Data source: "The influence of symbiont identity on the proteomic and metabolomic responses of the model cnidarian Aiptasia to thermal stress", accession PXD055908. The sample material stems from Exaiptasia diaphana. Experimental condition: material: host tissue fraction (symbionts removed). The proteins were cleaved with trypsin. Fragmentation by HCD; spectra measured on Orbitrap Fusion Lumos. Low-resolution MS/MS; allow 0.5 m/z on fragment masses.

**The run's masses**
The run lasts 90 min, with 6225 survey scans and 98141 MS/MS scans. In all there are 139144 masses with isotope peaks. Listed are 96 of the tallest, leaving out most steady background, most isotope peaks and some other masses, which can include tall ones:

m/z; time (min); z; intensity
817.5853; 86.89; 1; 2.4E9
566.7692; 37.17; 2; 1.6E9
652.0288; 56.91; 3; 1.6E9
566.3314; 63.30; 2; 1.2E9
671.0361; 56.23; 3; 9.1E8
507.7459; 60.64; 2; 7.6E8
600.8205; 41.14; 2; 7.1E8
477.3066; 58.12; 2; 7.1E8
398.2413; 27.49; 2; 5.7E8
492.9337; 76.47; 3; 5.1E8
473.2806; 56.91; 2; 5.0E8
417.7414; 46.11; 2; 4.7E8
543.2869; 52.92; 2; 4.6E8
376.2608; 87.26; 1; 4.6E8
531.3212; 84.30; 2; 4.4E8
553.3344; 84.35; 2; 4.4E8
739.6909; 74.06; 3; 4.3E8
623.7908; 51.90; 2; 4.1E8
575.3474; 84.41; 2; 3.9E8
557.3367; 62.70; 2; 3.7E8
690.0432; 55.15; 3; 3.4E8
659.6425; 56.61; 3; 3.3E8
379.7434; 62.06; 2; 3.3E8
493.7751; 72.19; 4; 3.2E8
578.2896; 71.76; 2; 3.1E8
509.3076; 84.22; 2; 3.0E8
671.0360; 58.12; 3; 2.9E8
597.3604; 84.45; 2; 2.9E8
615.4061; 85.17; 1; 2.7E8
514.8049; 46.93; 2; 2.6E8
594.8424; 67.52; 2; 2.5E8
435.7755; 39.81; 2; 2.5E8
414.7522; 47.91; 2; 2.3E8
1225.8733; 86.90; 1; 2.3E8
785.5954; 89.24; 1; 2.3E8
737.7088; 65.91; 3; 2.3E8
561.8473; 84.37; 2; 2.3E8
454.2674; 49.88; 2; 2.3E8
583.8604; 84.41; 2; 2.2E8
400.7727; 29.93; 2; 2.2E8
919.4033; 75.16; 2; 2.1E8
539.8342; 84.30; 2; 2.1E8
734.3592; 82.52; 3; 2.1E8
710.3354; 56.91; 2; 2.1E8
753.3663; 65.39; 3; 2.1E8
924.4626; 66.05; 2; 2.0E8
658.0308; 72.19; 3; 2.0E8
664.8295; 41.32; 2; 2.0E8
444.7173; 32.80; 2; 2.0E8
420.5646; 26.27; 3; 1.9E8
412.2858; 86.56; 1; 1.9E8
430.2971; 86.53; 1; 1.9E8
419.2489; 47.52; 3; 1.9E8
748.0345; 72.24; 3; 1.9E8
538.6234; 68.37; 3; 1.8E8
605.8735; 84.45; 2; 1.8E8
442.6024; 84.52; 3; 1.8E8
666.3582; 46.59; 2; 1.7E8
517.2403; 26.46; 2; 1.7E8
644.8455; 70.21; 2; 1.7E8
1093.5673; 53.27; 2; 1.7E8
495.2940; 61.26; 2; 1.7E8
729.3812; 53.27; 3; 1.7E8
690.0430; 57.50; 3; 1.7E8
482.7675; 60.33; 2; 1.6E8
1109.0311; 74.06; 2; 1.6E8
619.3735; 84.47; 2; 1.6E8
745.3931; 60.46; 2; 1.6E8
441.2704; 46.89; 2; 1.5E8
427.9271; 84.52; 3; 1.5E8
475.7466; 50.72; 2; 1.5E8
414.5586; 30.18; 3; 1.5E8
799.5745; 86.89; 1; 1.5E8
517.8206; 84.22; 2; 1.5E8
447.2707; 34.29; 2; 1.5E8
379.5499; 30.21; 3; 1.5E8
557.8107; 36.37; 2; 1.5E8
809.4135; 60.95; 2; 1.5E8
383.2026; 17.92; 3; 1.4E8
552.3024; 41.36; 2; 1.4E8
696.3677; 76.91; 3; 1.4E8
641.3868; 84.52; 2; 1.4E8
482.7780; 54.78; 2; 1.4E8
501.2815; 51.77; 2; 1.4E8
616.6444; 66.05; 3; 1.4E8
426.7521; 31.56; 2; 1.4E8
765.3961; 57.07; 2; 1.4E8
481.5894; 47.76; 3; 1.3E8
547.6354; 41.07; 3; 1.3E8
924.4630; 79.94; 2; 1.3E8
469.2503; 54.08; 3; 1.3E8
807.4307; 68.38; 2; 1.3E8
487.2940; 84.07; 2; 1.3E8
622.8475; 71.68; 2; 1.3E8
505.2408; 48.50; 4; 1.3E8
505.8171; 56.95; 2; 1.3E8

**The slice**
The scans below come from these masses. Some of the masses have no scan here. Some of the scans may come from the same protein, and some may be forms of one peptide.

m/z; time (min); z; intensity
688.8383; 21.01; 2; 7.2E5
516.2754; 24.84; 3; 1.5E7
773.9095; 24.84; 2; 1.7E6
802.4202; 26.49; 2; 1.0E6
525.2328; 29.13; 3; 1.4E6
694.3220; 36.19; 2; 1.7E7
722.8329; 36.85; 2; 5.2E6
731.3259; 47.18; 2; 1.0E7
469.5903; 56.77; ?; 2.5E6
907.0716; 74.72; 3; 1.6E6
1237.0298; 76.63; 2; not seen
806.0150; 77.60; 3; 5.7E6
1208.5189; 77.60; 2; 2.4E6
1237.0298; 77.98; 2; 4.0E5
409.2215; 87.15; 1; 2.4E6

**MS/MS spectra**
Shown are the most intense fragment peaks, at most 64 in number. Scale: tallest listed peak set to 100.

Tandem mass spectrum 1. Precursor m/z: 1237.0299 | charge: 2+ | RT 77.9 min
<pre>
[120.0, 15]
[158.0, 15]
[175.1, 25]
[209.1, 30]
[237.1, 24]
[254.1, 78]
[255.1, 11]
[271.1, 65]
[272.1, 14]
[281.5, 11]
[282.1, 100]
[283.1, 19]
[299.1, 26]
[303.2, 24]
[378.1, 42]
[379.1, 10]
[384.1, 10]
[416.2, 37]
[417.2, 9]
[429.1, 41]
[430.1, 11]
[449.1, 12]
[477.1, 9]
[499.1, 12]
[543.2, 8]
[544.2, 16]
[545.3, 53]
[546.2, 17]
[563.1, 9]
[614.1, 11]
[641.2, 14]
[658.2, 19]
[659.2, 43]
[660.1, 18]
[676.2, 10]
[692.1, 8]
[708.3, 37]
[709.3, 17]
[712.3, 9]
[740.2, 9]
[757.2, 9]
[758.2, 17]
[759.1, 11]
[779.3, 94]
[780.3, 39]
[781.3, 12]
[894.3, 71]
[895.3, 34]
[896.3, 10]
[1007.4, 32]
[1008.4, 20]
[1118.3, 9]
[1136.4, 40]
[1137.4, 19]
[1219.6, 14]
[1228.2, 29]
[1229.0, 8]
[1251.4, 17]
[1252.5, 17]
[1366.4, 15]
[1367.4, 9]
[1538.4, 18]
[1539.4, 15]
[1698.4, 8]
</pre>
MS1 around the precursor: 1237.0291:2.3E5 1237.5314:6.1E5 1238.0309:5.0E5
Peptide call: no reliable match

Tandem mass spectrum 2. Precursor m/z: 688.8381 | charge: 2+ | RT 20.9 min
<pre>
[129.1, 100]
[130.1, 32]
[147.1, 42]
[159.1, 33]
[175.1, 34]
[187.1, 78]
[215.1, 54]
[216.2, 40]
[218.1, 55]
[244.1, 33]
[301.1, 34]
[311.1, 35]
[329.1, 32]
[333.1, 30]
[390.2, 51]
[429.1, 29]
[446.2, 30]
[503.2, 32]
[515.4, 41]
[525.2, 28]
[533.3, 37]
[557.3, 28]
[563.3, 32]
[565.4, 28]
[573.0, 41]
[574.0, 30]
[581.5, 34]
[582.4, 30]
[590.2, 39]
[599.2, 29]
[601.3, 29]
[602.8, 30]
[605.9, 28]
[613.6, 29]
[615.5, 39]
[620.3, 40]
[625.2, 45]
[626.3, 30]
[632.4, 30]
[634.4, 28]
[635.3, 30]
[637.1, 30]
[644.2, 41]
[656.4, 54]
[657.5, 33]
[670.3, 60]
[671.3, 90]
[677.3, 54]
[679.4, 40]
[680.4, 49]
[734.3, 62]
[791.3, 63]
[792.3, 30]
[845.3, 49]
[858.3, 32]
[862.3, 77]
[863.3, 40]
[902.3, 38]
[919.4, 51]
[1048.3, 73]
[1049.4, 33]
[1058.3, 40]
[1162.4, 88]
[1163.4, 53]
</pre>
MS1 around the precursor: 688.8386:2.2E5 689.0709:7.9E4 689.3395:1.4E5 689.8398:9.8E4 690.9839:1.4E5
Peptide call: ITNEQNSSLD[Carbamidomethyl]AK (0.35) or ITNE[Carbamidomethyl]QNSSLDAK (0.35)
Protein: Uncharacterized protein (A0A913X0D8), if the peptide is right
Labelled peaks (first sequence): y1 = 147.1; y2 = 218.1; y3 = 390.2; y4 = 503.2; y5 = 590.2; y6 = 677.3; y7 = 791.3; y8 = 919.4; y9 = 1048.3; y9^2 = 525.2; y10 = 1162.4; y11^2 = 632.4; b2 = 215.1; b3 = 329.1; y1-H2O = 129.1; b3-H2O = 311.1; a2 = 187.1; a3 = 301.1; y7 M+1 = 792.3; y9 M+1 = 1049.4; y10 M+1 = 1163.4

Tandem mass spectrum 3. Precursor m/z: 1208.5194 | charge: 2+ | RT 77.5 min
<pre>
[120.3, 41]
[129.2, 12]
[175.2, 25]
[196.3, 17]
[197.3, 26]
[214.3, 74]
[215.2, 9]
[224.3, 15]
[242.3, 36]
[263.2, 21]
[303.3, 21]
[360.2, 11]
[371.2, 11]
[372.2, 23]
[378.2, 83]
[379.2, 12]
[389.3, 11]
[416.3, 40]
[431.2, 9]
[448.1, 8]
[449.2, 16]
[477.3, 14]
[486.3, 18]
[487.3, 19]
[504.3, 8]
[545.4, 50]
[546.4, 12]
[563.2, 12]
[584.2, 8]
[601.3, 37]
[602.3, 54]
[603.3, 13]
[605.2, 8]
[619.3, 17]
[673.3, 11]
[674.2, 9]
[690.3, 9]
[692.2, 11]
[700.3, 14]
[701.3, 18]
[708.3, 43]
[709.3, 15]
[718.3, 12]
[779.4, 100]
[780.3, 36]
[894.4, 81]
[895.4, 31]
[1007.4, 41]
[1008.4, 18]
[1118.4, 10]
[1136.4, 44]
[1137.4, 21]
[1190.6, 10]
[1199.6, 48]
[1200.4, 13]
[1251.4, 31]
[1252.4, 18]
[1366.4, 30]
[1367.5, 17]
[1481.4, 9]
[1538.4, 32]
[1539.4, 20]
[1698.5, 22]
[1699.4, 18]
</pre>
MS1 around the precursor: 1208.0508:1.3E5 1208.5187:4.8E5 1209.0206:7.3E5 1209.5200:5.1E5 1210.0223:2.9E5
Peptide call: QIFDDVC[Carbamidomethyl]GDDDEIDAYELQR (0.99)
Protein: Uncharacterized protein (A0A913X0D8)
Labelled peaks: y1 = 175.2; y2 = 303.3; y3 = 416.3; y4 = 545.4; y5 = 708.3; y6 = 779.4; y7 = 894.4; y8 = 1007.4; y9 = 1136.4; y10 = 1251.4; y11 = 1366.4; y12 = 1481.4; y13 = 1538.4; y14 = 1698.5; b2 = 242.3; b3 = 389.3; b4 = 504.3; b5 = 619.3; b6 = 718.3; y9-H2O = 1118.4; b2-H2O = 224.3; b3-H2O = 371.2; b3-NH3 = 372.2; b4-H2O = 486.3; b4-NH3 = 487.3; b5-H2O = 601.3; b5-NH3 = 602.3; b6-H2O = 700.3; b6-NH3 = 701.3; a2 = 214.3; a6 or y5-H2O = 690.3; parent-H2O^2 = 1199.6; imm. F = 120.3; y4 M+1 = 546.4; b5-NH3 M+1 = 603.3; y5 M+1 = 709.3; y6 M+1 = 780.3; y7 M+1 = 895.4; y8 M+1 = 1008.4; y9 M+1 = 1137.4; y10 M+1 = 1252.4; y11 M+1 = 1367.5; y13 M+1 = 1539.4; y14 M+1 = 1699.4

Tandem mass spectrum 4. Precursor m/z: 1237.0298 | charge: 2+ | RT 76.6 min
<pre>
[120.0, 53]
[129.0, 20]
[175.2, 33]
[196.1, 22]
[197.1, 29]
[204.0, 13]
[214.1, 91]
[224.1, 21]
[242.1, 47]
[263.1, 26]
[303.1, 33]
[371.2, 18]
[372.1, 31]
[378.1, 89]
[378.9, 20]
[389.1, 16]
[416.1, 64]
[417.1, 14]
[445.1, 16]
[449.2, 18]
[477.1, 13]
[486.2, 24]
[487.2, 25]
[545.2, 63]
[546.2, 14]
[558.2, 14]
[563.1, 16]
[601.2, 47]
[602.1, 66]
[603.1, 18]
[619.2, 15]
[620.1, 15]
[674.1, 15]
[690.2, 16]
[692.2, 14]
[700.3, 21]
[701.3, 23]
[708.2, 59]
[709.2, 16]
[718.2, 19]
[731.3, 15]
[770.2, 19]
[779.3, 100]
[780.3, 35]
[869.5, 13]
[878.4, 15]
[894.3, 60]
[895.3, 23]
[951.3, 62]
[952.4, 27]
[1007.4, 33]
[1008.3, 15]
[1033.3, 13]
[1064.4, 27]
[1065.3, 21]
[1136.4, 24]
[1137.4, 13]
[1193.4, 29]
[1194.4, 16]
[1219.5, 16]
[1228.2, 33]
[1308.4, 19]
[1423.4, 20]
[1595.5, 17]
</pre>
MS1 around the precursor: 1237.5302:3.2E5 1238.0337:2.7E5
Peptide call: QIFDDVC[Carbamidomethyl]GDDDE[Carbamidomethyl]IDAYELQR (0.25) or QIFDDVC[Carbamidomethyl]GDDD[Carbamidomethyl]EIDAYELQR (0.25) or QIFDDVC[Carbamidomethyl]GDDDEID[Carbamidomethyl]AYELQR (0.20)
Protein: Uncharacterized protein (A0A913X0D8), if the peptide is right
Labelled peaks (first sequence): y1 = 175.2; y2 = 303.1; y3 = 416.1; y4 = 545.2; y5 = 708.2; y6 = 779.3; y7 = 894.3; y8 = 1007.4; y9 = 1193.4; y10 = 1308.4; y11 = 1423.4; y12^2 = 770.2; y13 = 1595.5; b2 = 242.1; b3 = 389.1; b5 = 619.2; b6 = 718.2; b2-H2O = 224.1; b3-H2O = 371.2; b3-NH3 = 372.1; b4-H2O = 486.2; b4-NH3 = 487.2; b5-H2O = 601.2; b5-NH3 = 602.1; b6-H2O = 700.3; b6-NH3 = 701.3; b9-NH3 = 1033.3; a2 = 214.1; a6 or y5-H2O = 690.2; b7 or y14^2 = 878.4; parent-H2O^2 = 1228.2; imm. F = 120.0; y3 M+1 = 417.1; y4 M+1 = 546.2; b5-NH3 M+1 = 603.1; y5 M+1 = 709.2; y6 M+1 = 780.3; y7 M+1 = 895.3; y8 M+1 = 1008.3; y9 M+1 = 1194.4

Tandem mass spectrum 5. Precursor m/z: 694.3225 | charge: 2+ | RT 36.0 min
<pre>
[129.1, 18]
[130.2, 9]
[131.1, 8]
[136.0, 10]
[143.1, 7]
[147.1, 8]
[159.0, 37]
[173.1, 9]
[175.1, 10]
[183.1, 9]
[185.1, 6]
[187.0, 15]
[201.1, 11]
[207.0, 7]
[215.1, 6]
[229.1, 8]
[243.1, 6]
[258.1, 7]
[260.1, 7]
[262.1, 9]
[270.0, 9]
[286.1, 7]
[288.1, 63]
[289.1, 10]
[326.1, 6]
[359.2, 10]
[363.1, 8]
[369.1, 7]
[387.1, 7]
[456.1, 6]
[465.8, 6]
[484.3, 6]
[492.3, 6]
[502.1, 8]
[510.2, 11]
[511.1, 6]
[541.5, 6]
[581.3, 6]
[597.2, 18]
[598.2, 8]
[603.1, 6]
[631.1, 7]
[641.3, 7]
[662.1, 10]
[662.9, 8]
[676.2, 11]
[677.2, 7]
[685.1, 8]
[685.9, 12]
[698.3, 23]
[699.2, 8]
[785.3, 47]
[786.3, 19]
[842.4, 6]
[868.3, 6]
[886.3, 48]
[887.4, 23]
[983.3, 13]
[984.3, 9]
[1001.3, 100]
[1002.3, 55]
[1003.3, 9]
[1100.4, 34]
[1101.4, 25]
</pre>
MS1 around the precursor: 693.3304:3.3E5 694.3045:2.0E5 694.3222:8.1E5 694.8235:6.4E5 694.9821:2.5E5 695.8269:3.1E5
Peptide call: TGEVDTSTSFTSR (0.99)
Protein: Uncharacterized protein (A0A913X0D8)
Labelled peaks: y1 = 175.1; y2 = 262.1; y3 = 363.1; y4 = 510.2; y5 = 597.2; y6 = 698.3; y7 = 785.3; y8 = 886.3; y9 = 1001.3; y10 = 1100.4; b2 = 159.0; b3 = 288.1; b4 = 387.1; b5 = 502.1; b6 = 603.1; y8-H2O = 868.3; y9-H2O = 983.3; b3-H2O = 270.0; b4-H2O = 369.1; a3 = 260.1; a4 = 359.2; y5 M+1 = 598.2; y6 M+1 = 699.2; y7 M+1 = 786.3; y8 M+1 = 887.4; y9-H2O M+1 = 984.3; y9 M+1 = 1002.3; y10 M+1 = 1101.4

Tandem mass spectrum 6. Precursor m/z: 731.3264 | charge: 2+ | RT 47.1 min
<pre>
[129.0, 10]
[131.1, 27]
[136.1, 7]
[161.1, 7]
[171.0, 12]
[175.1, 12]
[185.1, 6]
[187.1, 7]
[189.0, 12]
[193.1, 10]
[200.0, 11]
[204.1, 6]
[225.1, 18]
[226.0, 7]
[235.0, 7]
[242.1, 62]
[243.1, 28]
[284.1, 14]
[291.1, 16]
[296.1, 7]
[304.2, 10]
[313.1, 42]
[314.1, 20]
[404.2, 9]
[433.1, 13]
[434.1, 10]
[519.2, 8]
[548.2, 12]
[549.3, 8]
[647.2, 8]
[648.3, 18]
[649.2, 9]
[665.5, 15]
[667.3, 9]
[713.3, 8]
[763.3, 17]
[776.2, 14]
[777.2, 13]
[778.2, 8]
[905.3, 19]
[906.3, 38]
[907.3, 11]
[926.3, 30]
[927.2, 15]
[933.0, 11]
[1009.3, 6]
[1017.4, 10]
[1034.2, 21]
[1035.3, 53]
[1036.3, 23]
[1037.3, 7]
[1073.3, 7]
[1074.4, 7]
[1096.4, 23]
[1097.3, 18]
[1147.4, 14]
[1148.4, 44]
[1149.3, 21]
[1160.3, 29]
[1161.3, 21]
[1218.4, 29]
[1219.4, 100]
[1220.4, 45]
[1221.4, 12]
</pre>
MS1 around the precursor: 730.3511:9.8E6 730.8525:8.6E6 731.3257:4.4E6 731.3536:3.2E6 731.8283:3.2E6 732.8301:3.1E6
Peptide call: STISM[Oxidation]YDEDLSGK (0.90)
Protein: Uncharacterized protein (A0A913X0D8)
Labelled peaks: y2 = 204.1; y3 = 291.1; y4 = 404.2; y5 = 519.2; y6 = 648.3; y7 = 763.3; y8 = 926.3; y9 = 1073.3; y10 = 1160.3; b2 = 189.0; y1-H2O = 129.0; y2-NH3 = 187.1; b2-H2O = 171.0; b3-H2O = 284.1; a2 = 161.1; imm. Y = 136.1; y6 M+1 = 649.2; y8 M+1 = 927.2; y10 M+1 = 1161.3

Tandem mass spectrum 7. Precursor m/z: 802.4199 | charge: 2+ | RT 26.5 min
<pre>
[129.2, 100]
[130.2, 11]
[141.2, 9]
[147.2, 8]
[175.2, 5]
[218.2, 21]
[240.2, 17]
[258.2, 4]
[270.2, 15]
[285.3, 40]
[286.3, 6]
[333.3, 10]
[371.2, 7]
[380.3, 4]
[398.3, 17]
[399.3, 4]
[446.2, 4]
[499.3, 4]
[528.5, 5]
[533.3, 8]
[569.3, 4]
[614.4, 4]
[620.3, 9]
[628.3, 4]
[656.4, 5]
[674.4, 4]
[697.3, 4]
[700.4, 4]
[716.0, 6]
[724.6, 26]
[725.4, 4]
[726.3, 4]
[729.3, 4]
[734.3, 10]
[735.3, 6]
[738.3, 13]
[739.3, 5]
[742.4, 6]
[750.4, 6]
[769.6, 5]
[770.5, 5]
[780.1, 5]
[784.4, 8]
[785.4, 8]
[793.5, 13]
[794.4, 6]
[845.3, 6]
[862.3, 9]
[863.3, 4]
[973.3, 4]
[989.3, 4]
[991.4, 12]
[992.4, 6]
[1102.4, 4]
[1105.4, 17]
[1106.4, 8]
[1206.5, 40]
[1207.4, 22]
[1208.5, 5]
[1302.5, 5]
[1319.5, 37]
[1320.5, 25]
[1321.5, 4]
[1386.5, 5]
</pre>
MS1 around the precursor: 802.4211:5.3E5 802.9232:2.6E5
Peptide call: [Carbamidomethyl]-VKITNEQNSSLDAK (0.70)
Protein: Uncharacterized protein (A0A913X0D8), if the peptide is right
Labelled peaks: y1 = 147.2; y2 = 218.2; y3 = 333.3; y4 = 446.2; y5 = 533.3; y6 = 620.3; y7 = 734.3; y8 = 862.3; y9 = 991.4; y10 = 1105.4; y11 = 1206.5; y12 = 1319.5; b2 = 285.3; b3 = 398.3; b4 = 499.3; b6 = 742.4; b12 = 1386.5; y8-NH3 = 845.3; y9-H2O = 973.3; y12-NH3 = 1302.5; b3-H2O = 380.3; a1 = 129.2; y13^2 or b6-H2O = 724.6; parent-H2O^2 = 793.5; b3 M+1 = 399.3; y7 M+1 = 735.3; y8 M+1 = 863.3; y9 M+1 = 992.4; y10 M+1 = 1106.4; y11 M+1 = 1207.4; y12 M+1 = 1320.5

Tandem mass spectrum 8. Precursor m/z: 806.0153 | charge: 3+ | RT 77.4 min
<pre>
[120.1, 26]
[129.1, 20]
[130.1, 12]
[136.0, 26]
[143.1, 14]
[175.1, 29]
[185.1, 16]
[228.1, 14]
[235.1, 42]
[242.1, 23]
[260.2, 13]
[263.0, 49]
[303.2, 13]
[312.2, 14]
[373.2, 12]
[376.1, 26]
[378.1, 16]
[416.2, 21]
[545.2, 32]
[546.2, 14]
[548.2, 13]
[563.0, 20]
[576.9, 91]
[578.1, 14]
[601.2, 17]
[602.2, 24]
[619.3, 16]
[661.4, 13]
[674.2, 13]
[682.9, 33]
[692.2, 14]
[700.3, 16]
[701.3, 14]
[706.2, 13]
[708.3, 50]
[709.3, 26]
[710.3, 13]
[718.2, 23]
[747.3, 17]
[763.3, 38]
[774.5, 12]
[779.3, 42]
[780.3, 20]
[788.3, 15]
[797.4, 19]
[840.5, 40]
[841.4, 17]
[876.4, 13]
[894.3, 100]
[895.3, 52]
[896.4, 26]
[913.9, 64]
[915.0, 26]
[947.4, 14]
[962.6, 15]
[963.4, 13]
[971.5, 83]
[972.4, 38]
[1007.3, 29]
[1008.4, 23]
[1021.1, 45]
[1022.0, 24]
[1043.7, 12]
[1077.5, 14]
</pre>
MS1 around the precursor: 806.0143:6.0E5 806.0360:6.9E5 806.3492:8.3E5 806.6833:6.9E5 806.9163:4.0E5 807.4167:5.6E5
Same neutral mass as scan 3, in a different charge state and at about the same time. Recurring here: that scan's y1, y2, y3, y4, y5, y6, y7 and y8.
Peptide call: QIFDDVC[Carbamidomethyl]GDDDEIDAYELQR (0.99)
Protein: Uncharacterized protein (A0A913X0D8)
Labelled peaks: y1 = 175.1; y2 = 303.2; y3 = 416.2; y4 = 545.2; y5 = 708.3; y6 = 779.3; y7 = 894.3; y8 = 1007.3; b2 = 242.1; b5 = 619.3; b6 = 718.2; y7-H2O = 876.4; b5-H2O = 601.2; b5-NH3 = 602.2; b6-H2O = 700.3; imm. F = 120.1; imm. Y = 136.0; y4 M+1 = 546.2; y5 M+1 = 709.3; y6 M+1 = 780.3; y7 M+1 = 895.3; y8 M+1 = 1008.4

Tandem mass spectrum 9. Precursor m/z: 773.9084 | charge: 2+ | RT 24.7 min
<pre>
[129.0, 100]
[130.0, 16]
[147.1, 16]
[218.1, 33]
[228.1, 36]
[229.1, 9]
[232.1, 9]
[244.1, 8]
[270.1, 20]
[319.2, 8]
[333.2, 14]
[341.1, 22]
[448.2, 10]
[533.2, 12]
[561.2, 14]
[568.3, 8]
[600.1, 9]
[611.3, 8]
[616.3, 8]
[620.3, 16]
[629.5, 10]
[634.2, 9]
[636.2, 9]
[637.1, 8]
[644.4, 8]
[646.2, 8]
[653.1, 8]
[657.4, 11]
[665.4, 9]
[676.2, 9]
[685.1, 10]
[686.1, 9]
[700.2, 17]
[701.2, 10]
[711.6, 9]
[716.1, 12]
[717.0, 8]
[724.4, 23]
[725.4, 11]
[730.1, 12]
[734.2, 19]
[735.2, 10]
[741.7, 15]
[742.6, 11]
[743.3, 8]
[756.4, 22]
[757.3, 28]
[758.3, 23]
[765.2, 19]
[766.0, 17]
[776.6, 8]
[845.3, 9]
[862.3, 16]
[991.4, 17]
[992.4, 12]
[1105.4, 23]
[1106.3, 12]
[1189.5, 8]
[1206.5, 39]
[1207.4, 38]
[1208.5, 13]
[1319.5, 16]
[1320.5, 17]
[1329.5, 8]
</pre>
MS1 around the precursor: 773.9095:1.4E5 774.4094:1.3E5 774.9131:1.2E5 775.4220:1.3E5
Peptide call: VKITNEQNSSLDAK (0.99)
Protein: Uncharacterized protein (A0A913X0D8)
Labelled peaks: y1 = 147.1; y2 = 218.1; y3 = 333.2; y5 = 533.2; y6 = 620.3; y7 = 734.2; y8 = 862.3; y9 = 991.4; y10 = 1105.4; y11 = 1206.5; y12 = 1319.5; y13^2 = 724.4; b2 = 228.1; b3 = 341.1; b12 = 1329.5; b12^2 = 665.4; y1-H2O = 129.0; y8-NH3 = 845.3; y11-NH3 = 1189.5; a6 = 657.4; y7 M+1 = 735.2; y9 M+1 = 992.4; y10 M+1 = 1106.3

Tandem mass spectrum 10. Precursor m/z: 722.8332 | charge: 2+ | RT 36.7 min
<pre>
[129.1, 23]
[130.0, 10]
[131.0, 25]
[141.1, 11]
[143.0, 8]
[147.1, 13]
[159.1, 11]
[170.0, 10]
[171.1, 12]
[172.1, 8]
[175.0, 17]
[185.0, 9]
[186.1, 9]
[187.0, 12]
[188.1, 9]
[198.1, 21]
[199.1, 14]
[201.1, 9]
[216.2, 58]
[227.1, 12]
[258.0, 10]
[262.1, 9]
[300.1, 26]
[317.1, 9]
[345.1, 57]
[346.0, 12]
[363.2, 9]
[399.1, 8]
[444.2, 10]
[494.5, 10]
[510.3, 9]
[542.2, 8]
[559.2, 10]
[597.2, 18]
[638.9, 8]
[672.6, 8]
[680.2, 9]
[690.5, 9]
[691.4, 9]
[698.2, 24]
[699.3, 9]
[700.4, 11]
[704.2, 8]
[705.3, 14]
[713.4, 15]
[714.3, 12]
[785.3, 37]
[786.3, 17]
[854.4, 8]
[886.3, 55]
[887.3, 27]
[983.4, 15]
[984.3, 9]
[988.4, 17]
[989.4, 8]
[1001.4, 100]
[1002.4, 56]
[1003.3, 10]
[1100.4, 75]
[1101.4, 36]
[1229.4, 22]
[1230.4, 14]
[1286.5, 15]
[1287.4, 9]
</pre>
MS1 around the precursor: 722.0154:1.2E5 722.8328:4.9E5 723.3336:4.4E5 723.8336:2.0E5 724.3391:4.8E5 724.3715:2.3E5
Against scan 5, the neutral mass is about 57.02 Da heavier. Shared peaks include that scan's y3, y4, y5, y6, y7, y8, y9 and y10. Shifted by that mass: that scan's b2 to 216.2, b3 to 345.1, b4 to 444.2, b5 to 559.2.
Peptide call: [Carbamidomethyl]-TGEVDTSTSFTSR (0.90)
Protein: Uncharacterized protein (A0A913X0D8)
Labelled peaks: y1 = 175.0; y2 = 262.1; y3 = 363.2; y4 = 510.3; y5 = 597.2; y6 = 698.2; y7 = 785.3; y8 = 886.3; y9 = 1001.4; y10 = 1100.4; y11 = 1229.4; y12 = 1286.5; b1 = 159.1; b2 = 216.2; b3 = 345.1; b4 = 444.2; b5 = 559.2; y9-H2O = 983.4; b2-H2O = 198.1; a1 = 131.0; a3 = 317.1; y6 M+1 = 699.3; y7 M+1 = 786.3; y8 M+1 = 887.3; y9-H2O M+1 = 984.3; y9 M+1 = 1002.4; y10 M+1 = 1101.4; y11 M+1 = 1230.4; y12 M+1 = 1287.4

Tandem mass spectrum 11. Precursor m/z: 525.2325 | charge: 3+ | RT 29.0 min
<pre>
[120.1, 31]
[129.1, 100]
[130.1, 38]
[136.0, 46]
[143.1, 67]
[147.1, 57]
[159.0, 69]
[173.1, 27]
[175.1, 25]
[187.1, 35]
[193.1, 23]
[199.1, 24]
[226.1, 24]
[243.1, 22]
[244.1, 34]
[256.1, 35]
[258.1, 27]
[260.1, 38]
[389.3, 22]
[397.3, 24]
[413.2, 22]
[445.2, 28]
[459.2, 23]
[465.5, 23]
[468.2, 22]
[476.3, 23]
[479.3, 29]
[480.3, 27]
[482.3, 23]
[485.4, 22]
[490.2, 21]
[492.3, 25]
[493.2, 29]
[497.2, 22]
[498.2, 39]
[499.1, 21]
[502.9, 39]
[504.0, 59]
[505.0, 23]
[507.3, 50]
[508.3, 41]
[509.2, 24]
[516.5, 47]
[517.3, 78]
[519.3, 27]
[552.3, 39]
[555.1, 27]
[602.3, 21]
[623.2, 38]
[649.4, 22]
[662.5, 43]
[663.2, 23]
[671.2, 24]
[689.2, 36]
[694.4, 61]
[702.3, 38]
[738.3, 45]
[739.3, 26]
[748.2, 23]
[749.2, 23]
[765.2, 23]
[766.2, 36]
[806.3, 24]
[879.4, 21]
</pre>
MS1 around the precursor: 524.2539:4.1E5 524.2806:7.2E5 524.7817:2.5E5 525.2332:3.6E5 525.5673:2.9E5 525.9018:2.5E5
Peptide call: DADRSGSM[Oxidation]DAYELK (0.99)
Protein: Uncharacterized protein (A0A913X0D8)
Labelled peaks: y1 = 147.1; y2 = 260.1; y3 = 389.3; y4 = 552.3; y5 = 623.2; y6 = 738.3; y12^2 = 694.4; b2 = 187.1; b6 = 602.3; b7 = 689.2; b9^2 = 476.3; y2-NH3 = 243.1; b7-H2O = 671.2; a2 = 159.0; parent-H2O^3 = 519.3; imm. Y = 136.0; y6 M+1 = 739.3

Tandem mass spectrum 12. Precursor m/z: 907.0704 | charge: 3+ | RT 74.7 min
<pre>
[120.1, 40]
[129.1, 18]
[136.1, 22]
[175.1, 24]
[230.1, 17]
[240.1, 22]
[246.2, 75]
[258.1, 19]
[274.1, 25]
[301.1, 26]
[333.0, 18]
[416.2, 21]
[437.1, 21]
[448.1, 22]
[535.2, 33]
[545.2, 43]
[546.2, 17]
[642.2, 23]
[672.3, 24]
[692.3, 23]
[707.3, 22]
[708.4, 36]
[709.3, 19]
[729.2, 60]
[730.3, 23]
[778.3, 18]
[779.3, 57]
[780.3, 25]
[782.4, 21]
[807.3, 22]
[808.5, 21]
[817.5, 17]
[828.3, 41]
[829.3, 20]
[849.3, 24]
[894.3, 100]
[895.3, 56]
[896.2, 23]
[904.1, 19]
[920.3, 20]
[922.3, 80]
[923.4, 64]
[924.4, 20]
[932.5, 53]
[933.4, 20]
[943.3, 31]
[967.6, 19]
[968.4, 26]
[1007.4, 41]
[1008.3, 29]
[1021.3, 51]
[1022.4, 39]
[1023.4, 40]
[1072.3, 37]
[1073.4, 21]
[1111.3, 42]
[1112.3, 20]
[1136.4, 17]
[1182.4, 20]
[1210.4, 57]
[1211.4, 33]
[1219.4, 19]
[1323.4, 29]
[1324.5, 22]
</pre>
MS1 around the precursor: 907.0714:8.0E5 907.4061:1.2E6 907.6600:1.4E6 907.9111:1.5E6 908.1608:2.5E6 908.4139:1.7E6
Relative to scan 3, the neutral mass is about 303.17 Da heavier. Shared peaks include that scan's y1, y3, y5, y6, y7, y8 and y9. Moved by the same mass: scan 3's b3 to 692.3 (b5 here), b4 to 807.3 (b6 here), b5 to 922.3 (b7 here), b6 to 1021.3 (b8 here).
Peptide call: FRQIFDDVC[Carbamidomethyl]GDDDEIDAYELQR (0.99)
Protein: Uncharacterized protein (A0A913X0D8)
Labelled peaks: y1 = 175.1; y3 = 416.2; y5 = 708.4; y6 = 779.3; y7 = 894.3; y8 = 1007.4; y9 = 1136.4; b5 = 692.3; b6 = 807.3; b7 = 922.3; b8 = 1021.3; y4 or b4 = 545.2; imm. F = 120.1; imm. Y = 136.1; y5 M+1 = 709.3; y6 M+1 = 780.3; y7 M+1 = 895.3; y8 M+1 = 1008.3; b8 M+1 = 1022.4

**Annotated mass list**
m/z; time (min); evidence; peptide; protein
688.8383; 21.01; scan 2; ITNEQNSSLD[Carbamidomethyl]AK (only a guess); Uncharacterized protein (A0A913X0D8), if the peptide is right
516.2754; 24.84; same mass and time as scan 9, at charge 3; VKITNEQNSSLDAK; Uncharacterized protein (A0A913X0D8)
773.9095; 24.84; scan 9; VKITNEQNSSLDAK; Uncharacterized protein (A0A913X0D8)
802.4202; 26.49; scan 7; [Carbamidomethyl]-VKITNEQNSSLDAK (uncertain); Uncharacterized protein (A0A913X0D8), if the peptide is right
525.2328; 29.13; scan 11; DADRSGSM[Oxidation]DAYELK; Uncharacterized protein (A0A913X0D8)
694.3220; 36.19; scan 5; TGEVDTSTSFTSR; Uncharacterized protein (A0A913X0D8)
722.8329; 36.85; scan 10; [Carbamidomethyl]-TGEVDTSTSFTSR; Uncharacterized protein (A0A913X0D8)
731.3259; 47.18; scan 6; STISM[Oxidation]YDEDLSGK; Uncharacterized protein (A0A913X0D8)
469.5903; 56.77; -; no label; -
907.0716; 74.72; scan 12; FRQIFDDVC[Carbamidomethyl]GDDDEIDAYELQR; Uncharacterized protein (A0A913X0D8)
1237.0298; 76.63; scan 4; QIFDDVC[Carbamidomethyl]GDDDE[Carbamidomethyl]IDAYELQR (only a guess); Uncharacterized protein (A0A913X0D8), if the peptide is right
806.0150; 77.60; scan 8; QIFDDVC[Carbamidomethyl]GDDDEIDAYELQR; Uncharacterized protein (A0A913X0D8)
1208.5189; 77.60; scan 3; QIFDDVC[Carbamidomethyl]GDDDEIDAYELQR; Uncharacterized protein (A0A913X0D8)
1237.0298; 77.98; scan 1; no label; -
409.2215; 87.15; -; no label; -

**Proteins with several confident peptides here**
- Scans 3, 5, 6, 8, 9, 10, 11 and 12: 6 peptides of Uncharacterized protein (A0A913X0D8). These scans cover residues 471-483, 488-523, 545-557 and 581-594 of its 665 residues. Scans 2, 4 and 7 may belong here too.